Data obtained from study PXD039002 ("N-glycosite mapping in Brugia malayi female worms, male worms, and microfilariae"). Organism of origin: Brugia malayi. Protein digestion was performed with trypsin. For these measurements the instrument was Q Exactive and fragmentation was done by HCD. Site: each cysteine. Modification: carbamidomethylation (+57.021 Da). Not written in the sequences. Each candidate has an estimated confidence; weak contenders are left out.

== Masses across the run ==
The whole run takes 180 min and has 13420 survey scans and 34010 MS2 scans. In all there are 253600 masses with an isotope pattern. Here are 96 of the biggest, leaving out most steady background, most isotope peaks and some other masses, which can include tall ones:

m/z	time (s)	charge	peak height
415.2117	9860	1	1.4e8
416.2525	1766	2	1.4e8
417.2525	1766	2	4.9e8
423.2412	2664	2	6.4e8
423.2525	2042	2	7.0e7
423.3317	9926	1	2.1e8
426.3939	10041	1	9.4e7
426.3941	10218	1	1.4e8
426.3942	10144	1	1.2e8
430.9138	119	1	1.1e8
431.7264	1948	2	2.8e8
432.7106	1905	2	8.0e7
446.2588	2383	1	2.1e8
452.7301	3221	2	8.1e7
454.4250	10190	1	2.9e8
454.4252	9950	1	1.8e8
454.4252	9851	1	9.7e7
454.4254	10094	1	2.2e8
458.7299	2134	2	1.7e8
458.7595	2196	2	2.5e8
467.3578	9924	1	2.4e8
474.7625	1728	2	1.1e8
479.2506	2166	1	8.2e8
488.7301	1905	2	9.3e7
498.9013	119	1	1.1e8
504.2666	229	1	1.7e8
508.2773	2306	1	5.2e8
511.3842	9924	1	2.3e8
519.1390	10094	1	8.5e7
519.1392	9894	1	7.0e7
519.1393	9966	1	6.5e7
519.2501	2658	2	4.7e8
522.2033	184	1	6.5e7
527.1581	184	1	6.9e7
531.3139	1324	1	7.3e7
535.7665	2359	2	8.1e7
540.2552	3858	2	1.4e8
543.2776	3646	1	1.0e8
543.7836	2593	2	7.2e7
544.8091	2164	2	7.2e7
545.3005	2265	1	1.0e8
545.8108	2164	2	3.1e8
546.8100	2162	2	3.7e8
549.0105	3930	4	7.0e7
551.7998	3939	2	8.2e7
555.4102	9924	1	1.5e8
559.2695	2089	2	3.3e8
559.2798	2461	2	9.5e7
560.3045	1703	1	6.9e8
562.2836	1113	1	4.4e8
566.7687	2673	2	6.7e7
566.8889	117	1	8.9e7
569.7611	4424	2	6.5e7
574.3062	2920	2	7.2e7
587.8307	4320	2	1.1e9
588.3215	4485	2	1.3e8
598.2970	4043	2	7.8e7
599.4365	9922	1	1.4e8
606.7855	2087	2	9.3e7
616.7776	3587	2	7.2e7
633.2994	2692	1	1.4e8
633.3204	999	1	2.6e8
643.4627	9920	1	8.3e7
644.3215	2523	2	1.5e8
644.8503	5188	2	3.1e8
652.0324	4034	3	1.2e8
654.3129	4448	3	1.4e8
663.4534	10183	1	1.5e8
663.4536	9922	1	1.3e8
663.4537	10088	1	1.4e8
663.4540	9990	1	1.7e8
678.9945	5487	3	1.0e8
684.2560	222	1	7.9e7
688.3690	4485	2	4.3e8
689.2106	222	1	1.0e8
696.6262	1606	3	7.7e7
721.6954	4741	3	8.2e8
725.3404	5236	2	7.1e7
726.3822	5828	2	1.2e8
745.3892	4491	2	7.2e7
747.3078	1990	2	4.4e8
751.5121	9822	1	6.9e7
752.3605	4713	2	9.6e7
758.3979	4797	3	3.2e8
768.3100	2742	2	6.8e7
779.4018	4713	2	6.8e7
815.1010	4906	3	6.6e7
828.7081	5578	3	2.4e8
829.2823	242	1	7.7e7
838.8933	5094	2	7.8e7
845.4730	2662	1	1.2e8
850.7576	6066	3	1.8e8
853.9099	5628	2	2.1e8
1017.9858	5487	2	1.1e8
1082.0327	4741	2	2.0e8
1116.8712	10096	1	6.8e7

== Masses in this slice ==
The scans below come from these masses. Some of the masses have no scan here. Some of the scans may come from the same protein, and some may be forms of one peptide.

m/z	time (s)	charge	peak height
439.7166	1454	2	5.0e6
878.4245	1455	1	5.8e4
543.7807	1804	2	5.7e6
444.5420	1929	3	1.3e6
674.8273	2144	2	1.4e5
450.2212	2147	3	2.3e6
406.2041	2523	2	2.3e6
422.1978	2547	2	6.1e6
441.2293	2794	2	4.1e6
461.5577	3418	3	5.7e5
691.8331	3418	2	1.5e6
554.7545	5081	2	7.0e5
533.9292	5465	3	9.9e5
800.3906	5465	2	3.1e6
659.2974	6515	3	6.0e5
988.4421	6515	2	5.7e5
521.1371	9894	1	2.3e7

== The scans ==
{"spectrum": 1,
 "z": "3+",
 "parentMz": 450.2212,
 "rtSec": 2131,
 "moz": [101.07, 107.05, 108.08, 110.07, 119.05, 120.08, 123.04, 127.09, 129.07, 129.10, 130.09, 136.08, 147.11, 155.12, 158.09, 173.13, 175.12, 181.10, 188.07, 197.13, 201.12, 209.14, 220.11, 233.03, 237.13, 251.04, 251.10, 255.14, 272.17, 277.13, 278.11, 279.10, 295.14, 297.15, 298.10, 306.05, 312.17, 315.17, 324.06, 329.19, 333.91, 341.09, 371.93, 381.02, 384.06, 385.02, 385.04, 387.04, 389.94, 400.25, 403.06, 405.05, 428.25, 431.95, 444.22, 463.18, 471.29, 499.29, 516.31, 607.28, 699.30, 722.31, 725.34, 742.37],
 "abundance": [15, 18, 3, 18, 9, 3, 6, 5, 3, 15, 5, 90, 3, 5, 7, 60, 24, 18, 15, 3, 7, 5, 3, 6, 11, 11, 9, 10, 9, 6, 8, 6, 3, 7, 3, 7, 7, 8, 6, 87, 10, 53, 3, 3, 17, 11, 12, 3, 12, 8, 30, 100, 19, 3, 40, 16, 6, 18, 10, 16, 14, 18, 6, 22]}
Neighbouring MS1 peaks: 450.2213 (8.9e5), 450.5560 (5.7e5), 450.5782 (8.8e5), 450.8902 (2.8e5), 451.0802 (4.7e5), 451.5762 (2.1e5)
Sequence: KGELAQDYDGPR [0.99]
Assignments:
ion	m/z
immonium Q	101.07
immonium Y	136.08
y1-NH3	158.09
y1	175.12
y2-NH3	255.14
y2	272.17
y5-H2O++	295.14
b3-H2O	297.15
y3-NH3	312.17
b3	315.17
y3	329.19
a4	400.25
b4	428.25
y4	444.22
a5	471.29
b5	499.29
y5	607.28
y6	722.31
b7-NH3	725.34
b7	742.37

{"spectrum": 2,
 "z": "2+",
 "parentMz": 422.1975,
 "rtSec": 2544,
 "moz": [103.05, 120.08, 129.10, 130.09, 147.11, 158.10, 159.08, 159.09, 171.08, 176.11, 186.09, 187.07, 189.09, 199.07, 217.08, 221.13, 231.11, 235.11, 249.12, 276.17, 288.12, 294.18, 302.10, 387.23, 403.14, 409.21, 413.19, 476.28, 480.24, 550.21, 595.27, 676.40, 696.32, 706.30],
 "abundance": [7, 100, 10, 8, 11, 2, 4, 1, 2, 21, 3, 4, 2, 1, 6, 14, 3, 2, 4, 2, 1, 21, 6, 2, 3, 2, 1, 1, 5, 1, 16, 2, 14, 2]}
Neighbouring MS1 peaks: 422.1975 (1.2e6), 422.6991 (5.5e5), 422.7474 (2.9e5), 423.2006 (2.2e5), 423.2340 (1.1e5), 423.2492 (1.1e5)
Sequence: FTDADFK [0.99]
Assignments:
ion	m/z
immonium F	120.08
y1-H2O	129.10
y1-NH3	130.09
y1	147.11
DA-CO internal	159.08
DA internal	187.07
TD-CO internal	189.09
TD-H2O internal	199.07
TD internal	217.08
a2	221.13
b2-H2O	231.11
b2	249.12
y2-H2O	276.17
TDA internal	288.12
y2	294.18
DAD internal	302.10
TDAD internal	403.14
y3	409.21
prec-H2O++	413.19
y4	480.24
b5	550.21
y5	595.27
y6	696.32

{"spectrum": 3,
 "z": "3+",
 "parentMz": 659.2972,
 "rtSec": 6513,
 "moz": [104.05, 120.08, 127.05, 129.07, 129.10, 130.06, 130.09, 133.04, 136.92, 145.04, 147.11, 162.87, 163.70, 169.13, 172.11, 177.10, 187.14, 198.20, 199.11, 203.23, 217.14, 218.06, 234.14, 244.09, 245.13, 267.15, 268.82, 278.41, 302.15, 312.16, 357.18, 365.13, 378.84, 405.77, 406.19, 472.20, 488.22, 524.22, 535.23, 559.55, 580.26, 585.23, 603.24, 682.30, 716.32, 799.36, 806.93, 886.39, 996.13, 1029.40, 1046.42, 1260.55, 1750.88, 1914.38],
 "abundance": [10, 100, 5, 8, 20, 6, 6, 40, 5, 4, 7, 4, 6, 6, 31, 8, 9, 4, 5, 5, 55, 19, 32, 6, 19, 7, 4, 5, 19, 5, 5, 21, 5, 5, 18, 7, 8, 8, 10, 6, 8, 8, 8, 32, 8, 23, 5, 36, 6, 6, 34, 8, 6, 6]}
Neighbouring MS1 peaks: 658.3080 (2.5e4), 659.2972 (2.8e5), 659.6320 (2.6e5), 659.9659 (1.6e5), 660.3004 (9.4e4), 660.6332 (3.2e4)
Sequence: MLGADDITICGFFEGDSK [0.99]
Assignments:
ion	m/z
immonium M	104.05
immonium F	120.08
GA internal	129.07
y1-H2O	129.10
y1-NH3	130.09
immonium C(cam)	133.04
y1	147.11
a2	217.14
CG internal	218.06
y2	234.14
GAD internal	244.09
b2	245.13
b3	302.15
LGAD internal	357.18
CGF internal	365.13
y4	406.19
b5	488.22
y5	535.23
y10++	580.26
b6-H2O	585.23
b6	603.24
y6	682.30
b7	716.32
b8-H2O	799.36
y8	886.39
y9-NH3	1029.40
y9	1046.42
y11	1260.55

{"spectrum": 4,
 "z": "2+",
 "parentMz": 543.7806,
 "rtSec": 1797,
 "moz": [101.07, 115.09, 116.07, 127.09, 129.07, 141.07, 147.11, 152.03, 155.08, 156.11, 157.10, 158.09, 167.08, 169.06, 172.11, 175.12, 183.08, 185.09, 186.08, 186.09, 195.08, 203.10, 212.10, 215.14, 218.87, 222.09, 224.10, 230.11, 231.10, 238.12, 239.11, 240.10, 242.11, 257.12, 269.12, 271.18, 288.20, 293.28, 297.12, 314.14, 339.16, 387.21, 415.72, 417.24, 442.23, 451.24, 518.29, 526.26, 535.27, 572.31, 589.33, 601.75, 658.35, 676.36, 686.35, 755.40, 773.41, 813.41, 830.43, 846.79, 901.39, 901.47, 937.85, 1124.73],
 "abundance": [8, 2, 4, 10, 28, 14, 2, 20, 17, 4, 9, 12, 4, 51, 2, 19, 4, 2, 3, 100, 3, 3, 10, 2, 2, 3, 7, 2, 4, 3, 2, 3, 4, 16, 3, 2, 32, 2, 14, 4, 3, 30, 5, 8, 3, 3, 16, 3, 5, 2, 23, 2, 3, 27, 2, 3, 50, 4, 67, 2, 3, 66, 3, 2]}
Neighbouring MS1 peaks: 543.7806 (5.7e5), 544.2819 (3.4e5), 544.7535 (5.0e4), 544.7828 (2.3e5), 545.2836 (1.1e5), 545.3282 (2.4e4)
Sequence: GQAGPSATEIR [0.99]
Assignments:
ion	m/z
immonium Q	101.07
GP-CO internal	127.09
AG internal	129.07
GP internal	155.08
PS-CO internal	157.10
a2	158.09
PS-H2O internal	167.08
b2-NH3	169.06
y1	175.12
PS internal	185.09
b2	186.09
TE-CO internal	203.10
GPS-H2O internal	224.10
TE internal	231.10
b3-H2O	239.11
b3-NH3	240.10
GPS internal	242.11
b3	257.12
y2-NH3	271.18
y2	288.20
b4-NH3	297.12
b4	314.14
y7++	387.21
y8++	415.72
y3	417.24
y9-H2O++	442.23
y9++	451.24
y4	518.29
prec-NH3++	535.27
y5-NH3	572.31
y5	589.33
y6-H2O	658.35
y6	676.36
y7-H2O	755.40
y7	773.41
y8-NH3	813.41
y8	830.43
y9	901.47

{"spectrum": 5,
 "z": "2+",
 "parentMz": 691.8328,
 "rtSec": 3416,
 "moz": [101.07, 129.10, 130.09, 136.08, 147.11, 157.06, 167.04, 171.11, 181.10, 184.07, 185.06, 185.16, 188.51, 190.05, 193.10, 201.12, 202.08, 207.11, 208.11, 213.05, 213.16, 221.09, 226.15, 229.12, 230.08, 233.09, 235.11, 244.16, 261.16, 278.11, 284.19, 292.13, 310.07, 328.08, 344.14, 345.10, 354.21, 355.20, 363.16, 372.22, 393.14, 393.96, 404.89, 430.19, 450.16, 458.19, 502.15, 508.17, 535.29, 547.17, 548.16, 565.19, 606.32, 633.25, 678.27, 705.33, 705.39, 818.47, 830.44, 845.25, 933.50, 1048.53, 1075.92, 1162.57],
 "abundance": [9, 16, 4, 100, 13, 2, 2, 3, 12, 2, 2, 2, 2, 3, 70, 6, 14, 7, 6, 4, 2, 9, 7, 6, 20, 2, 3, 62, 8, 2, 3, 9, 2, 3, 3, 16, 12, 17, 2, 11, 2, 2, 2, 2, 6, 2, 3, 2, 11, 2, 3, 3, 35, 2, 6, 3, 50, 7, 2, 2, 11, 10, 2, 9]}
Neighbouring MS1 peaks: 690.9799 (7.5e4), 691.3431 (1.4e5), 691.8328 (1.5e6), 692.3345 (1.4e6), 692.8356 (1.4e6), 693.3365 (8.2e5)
Sequence: GYNDDIVAYQPK [0.99]
Assignments:
ion	m/z
immonium Q	101.07
y1-H2O	129.10
y1-NH3	130.09
immonium Y	136.08
y1	147.11
VA internal	171.11
IV-CO internal	185.16
a2	193.10
DI-CO internal	201.12
ND-CO internal	202.08
AY-CO internal	207.11
IV internal	213.16
b2	221.09
y2-H2O	226.15
DI internal	229.12
ND internal	230.08
AY internal	235.11
y2	244.16
YN internal	278.11
IVA internal	284.19
YQ internal	292.13
DDI internal	344.14
NDD internal	345.10
y3-H2O	354.21
y3-NH3	355.20
AYQ internal	363.16
y3	372.22
YND internal	393.14
b4	450.16
NDDI internal	458.19
YNDD internal	508.17
y4	535.29
b5-H2O	547.17
b5-NH3	548.16
b5	565.19
y5	606.32
b6	678.27
y6	705.39
y7	818.47
y8	933.50
y9	1048.53
y10	1162.57

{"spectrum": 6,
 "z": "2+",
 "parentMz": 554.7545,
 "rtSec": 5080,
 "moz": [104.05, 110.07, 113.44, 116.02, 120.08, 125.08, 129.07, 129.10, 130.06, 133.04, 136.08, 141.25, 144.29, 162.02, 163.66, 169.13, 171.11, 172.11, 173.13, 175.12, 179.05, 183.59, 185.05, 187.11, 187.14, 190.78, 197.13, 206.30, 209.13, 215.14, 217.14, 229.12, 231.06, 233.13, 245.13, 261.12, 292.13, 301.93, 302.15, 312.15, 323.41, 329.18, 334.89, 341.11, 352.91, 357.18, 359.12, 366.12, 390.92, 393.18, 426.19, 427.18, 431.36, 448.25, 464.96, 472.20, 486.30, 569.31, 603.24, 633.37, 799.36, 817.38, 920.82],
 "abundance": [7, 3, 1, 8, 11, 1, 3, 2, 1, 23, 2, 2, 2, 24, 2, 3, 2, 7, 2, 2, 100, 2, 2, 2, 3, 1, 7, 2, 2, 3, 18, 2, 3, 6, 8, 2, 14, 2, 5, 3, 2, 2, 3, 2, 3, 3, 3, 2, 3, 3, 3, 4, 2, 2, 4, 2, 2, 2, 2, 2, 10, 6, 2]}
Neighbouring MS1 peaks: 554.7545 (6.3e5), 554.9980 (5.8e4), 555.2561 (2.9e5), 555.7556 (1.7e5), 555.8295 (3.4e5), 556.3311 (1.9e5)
Relative to scan 3, the neutral mass is about 867.38 Da lighter. Shared peaks include that scan's b2, b3 and b6. Shifted by that mass: scan 3's y9 to 179.05 (y1 here), y11 to 393.18 (y3 here).
Sequence: MLGADDITIC [0.99]
Assignments:
ion	m/z
immonium M	104.05
GA internal	129.07
immonium C(cam)	133.04
LG internal	171.11
y1	179.05
IT-CO internal	187.14
IT-H2O internal	197.13
IT internal	215.14
a2	217.14
DI internal	229.12
DD internal	231.06
b2	245.13
y2	292.13
b3	302.15
LGAD internal	357.18
GADD internal	359.12
y3	393.18
b6	603.24
b8-H2O	799.36
b8	817.38

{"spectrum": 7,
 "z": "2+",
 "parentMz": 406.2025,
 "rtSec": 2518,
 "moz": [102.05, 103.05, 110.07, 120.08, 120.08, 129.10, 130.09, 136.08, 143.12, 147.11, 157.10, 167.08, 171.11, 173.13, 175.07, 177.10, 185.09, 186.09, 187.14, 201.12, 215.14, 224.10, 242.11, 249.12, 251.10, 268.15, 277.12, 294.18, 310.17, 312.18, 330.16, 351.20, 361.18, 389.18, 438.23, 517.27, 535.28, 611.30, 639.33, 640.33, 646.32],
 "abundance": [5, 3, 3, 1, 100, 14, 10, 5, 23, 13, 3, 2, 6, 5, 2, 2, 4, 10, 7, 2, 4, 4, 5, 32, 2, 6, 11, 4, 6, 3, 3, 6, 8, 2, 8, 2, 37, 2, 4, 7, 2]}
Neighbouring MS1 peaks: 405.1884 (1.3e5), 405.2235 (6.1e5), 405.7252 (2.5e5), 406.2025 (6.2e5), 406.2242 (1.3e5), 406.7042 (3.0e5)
Sequence: FEPSGFK [0.99]
Assignments:
ion	m/z
immonium E	102.05
immonium F	120.08
y1-H2O	129.10
y1-NH3	130.09
y1	147.11
PS-CO internal	157.10
PS-H2O internal	167.08
PS internal	185.09
PSG-H2O internal	224.10
PSG internal	242.11
a2	249.12
y5++	268.15
b2	277.12
y2	294.18
y3	351.20
PSGF internal	389.18
y4	438.23
y5-H2O	517.27
y5	535.28
y6-H2O	646.32

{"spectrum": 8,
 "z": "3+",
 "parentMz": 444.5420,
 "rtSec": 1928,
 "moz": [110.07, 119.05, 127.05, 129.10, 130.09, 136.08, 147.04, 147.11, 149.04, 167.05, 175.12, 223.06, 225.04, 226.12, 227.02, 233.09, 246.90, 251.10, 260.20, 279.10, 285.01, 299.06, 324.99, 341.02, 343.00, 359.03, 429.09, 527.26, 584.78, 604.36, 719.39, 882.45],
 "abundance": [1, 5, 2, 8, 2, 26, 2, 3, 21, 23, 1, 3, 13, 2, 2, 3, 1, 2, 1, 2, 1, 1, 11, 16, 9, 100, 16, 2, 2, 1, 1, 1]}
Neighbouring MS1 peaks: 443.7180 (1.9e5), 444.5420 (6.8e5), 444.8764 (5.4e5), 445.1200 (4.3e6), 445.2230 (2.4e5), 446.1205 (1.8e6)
Sequence: YDGNYDTDKIK [0.99]
Assignments:
ion	m/z
y1-H2O	129.10
y1-NH3	130.09
immonium Y	136.08
y1	147.11
a2	251.10
y2	260.20
b2	279.10
y9++	527.26
y10++	584.78
y5	604.36
y6	719.39
y7	882.45

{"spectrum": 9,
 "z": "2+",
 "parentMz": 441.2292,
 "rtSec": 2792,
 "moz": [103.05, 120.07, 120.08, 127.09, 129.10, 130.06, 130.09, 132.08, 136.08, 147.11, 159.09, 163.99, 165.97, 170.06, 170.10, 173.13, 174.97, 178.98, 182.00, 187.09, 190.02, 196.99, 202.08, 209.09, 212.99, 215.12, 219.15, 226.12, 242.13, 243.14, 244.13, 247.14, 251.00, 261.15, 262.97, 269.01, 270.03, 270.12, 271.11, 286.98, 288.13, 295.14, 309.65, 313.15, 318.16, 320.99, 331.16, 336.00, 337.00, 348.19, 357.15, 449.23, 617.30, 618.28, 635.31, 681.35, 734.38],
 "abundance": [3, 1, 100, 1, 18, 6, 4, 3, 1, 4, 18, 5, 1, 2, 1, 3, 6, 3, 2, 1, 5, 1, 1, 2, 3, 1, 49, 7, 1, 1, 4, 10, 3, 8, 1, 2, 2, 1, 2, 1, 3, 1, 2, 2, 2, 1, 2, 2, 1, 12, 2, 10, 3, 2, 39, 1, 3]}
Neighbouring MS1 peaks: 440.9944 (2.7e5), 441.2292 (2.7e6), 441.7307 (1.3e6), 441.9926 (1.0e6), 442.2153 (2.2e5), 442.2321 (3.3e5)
Sequence: FVWTSNK [0.99]
Assignments:
ion	m/z
immonium F	120.08
y1-H2O	129.10
y1-NH3	130.09
y1	147.11
immonium W	159.09
SN internal	202.08
a2	219.15
y2-H2O	243.14
y2-NH3	244.13
b2	247.14
y2	261.15
WT-H2O internal	270.12
WT internal	288.13
y5-NH3++	309.65
y5++	318.16
y3-NH3	331.16
y3	348.19
y4	449.23
y5-H2O	617.30
y5-NH3	618.28
y5	635.31
y6	734.38

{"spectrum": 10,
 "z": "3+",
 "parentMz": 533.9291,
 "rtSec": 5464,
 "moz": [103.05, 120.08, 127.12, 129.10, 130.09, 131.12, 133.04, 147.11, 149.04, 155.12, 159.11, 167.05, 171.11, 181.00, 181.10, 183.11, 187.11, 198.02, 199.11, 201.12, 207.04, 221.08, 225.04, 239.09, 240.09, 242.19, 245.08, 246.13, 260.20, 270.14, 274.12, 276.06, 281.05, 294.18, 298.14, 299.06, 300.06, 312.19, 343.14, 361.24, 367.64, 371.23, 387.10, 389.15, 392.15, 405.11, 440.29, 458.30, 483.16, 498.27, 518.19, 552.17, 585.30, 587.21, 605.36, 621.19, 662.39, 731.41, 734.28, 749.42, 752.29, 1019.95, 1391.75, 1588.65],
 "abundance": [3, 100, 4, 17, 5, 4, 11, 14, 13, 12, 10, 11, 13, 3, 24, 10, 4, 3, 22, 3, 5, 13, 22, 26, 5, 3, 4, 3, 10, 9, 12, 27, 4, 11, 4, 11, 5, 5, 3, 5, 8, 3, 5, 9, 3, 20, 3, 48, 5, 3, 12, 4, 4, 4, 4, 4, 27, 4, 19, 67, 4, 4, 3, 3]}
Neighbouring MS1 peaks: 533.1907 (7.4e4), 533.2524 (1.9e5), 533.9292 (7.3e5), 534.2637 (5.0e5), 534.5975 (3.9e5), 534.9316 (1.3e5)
Sequence: ICDEFSVSGFPTLK [0.99]
Assignments:
ion	m/z
immonium F	120.08
y1-H2O	129.10
y1-NH3	130.09
immonium C(cam)	133.04
y1	147.11
SV-CO internal	159.11
PT-CO internal	171.11
PT-H2O internal	181.10
SV internal	187.11
PT internal	199.11
y2-H2O	242.19
DE internal	245.08
a2	246.13
y2	260.20
b2	274.12
CD internal	276.06
y5-H2O++	294.18
PTL internal	312.19
y3	361.24
CDE-H2O internal	387.10
b3	389.15
DEF internal	392.15
CDE internal	405.11
y4-H2O	440.29
y4	458.30
b4	518.19
CDEF internal	552.17
y5	605.36
y6	662.39
y7-H2O	731.41
b6-H2O	734.28
y7	749.42
b6	752.29

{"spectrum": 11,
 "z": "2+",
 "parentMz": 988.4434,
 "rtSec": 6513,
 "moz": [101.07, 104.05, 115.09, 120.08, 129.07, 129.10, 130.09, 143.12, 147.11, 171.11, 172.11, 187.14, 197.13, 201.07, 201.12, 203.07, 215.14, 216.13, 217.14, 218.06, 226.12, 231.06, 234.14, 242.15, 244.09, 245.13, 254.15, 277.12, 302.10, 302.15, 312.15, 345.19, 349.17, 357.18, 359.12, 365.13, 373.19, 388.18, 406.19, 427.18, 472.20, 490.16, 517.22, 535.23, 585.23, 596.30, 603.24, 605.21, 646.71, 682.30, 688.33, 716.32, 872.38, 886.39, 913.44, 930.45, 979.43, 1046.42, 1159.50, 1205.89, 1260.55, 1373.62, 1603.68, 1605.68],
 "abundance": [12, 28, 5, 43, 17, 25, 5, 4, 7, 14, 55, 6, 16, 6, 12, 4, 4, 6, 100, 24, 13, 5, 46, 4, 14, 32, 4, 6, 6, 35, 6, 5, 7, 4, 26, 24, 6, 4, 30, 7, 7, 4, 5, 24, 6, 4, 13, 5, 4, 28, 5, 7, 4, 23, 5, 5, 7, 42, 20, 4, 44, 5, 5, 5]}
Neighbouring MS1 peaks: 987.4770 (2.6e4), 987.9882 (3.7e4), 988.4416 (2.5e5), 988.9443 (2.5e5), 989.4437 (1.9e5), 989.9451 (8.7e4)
The same neutral mass as scan 3, in a different charge state and at about the same time. The peaks in common include scan 3's y1, y2, y4, y5, y6, y8, y9 and y11.
Sequence: MLGADDITICGFFEGDSK [0.99]
Assignments:
ion	m/z
GA-CO internal	101.07
immonium M	104.05
immonium F	120.08
GA internal	129.07
y1-H2O	129.10
y1-NH3	130.09
LG-CO internal	143.12
y1	147.11
LG internal	171.11
IT-CO internal	187.14
IT-H2O internal	197.13
DS internal	203.07
IT internal	215.14
y2-H2O	216.13
a2	217.14
CG internal	218.06
DD internal	231.06
y2	234.14
LGA internal	242.15
GAD internal	244.09
b2	245.13
FE internal	277.12
ADD internal	302.10
b3	302.15
a4	345.19
y3	349.17
LGAD internal	357.18
GADD internal	359.12
CGF internal	365.13
b4	373.19
y4-H2O	388.18
y4	406.19
y5-H2O	517.22
y5	535.23
b6-H2O	585.23
b6	603.24
y6	682.30
a7	688.33
b7	716.32
y8	886.39
b9	930.45
prec-H2O++	979.43
y9	1046.42
y10	1159.50
y11	1260.55
y12	1373.62
y14	1603.68

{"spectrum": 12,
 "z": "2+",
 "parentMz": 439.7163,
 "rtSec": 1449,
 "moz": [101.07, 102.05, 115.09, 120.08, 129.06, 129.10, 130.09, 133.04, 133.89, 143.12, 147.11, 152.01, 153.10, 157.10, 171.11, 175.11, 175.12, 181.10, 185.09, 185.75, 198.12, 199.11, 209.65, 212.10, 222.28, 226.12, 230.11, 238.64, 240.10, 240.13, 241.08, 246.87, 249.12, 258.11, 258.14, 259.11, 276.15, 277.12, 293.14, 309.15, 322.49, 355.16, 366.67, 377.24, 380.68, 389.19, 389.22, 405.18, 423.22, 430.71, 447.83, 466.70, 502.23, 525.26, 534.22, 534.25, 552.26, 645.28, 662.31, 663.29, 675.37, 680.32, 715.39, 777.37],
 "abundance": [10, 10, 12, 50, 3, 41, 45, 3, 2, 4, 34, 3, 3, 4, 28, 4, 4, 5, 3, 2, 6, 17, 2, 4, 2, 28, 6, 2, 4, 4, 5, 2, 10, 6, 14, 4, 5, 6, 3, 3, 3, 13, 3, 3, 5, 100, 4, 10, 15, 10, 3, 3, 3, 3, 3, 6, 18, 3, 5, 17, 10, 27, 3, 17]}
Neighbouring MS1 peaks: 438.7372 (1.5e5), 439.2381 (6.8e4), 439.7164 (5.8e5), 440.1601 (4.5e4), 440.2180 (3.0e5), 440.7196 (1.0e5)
Sequence: TPQEFEK [0.99]
Assignments:
ion	m/z
immonium Q	101.07
immonium E	102.05
immonium F	120.08
y1-H2O	129.10
y1-NH3	130.09
y1	147.11
a2	171.11
b2-H2O	181.10
PQ-CO internal	198.12
b2	199.11
PQ internal	226.12
QE-CO internal	230.11
QE-H2O internal	240.10
EF-CO internal	249.12
QE internal	258.11
y2-H2O	258.14
EF-H2O internal	259.11
y2	276.15
EF internal	277.12
b3-H2O	309.15
PQE internal	355.16
y6-NH3++	380.68
y6++	389.19
QEF internal	405.18
y3	423.22
prec-H2O++	430.71
PQEF internal	502.23
QEFE internal	534.22
y4-H2O	534.25
y4	552.26
y5-H2O	662.31
y5-NH3	663.29
y5	680.32
y6	777.37

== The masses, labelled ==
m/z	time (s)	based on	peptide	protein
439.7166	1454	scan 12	TPQEFEK	Bma-pdi-3
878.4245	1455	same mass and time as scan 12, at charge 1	TPQEFEK	Bma-pdi-3
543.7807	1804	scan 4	GQAGPSATEIR	Bma-pdi-3
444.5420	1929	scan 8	YDGNYDTDKIK	Bma-pdi-3
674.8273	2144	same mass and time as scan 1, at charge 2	KGELAQDYDGPR	Bma-pdi-3
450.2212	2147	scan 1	KGELAQDYDGPR	Bma-pdi-3
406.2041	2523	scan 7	FEPSGFK	Bma-pdi-3
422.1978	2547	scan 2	FTDADFK	Bma-pdi-3
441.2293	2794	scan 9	FVWTSNK	Bma-pdi-3
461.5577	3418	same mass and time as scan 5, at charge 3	GYNDDIVAYQPK	Bma-pdi-3
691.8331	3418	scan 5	GYNDDIVAYQPK	Bma-pdi-3
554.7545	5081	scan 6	MLGADDITIC	Bma-pdi-3
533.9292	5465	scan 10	ICDEFSVSGFPTLK	Bma-pdi-3
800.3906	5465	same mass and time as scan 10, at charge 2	ICDEFSVSGFPTLK	Bma-pdi-3
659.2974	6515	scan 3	MLGADDITICGFFEGDSK	Bma-pdi-3
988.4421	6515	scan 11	MLGADDITICGFFEGDSK	Bma-pdi-3
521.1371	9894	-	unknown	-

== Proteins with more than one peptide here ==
- Scans 1, 2, 3, 4, 5, 6, 7, 8, 9, 10, 11 and 12: 11 peptides of Protein disulfide-isomerase (Bma-pdi-3, A0A0J9Y434). These scans cover residues 33-39, 94-107, 111-122, 133-168, 186-192, 199-210 and 216-233 of its 497 residues.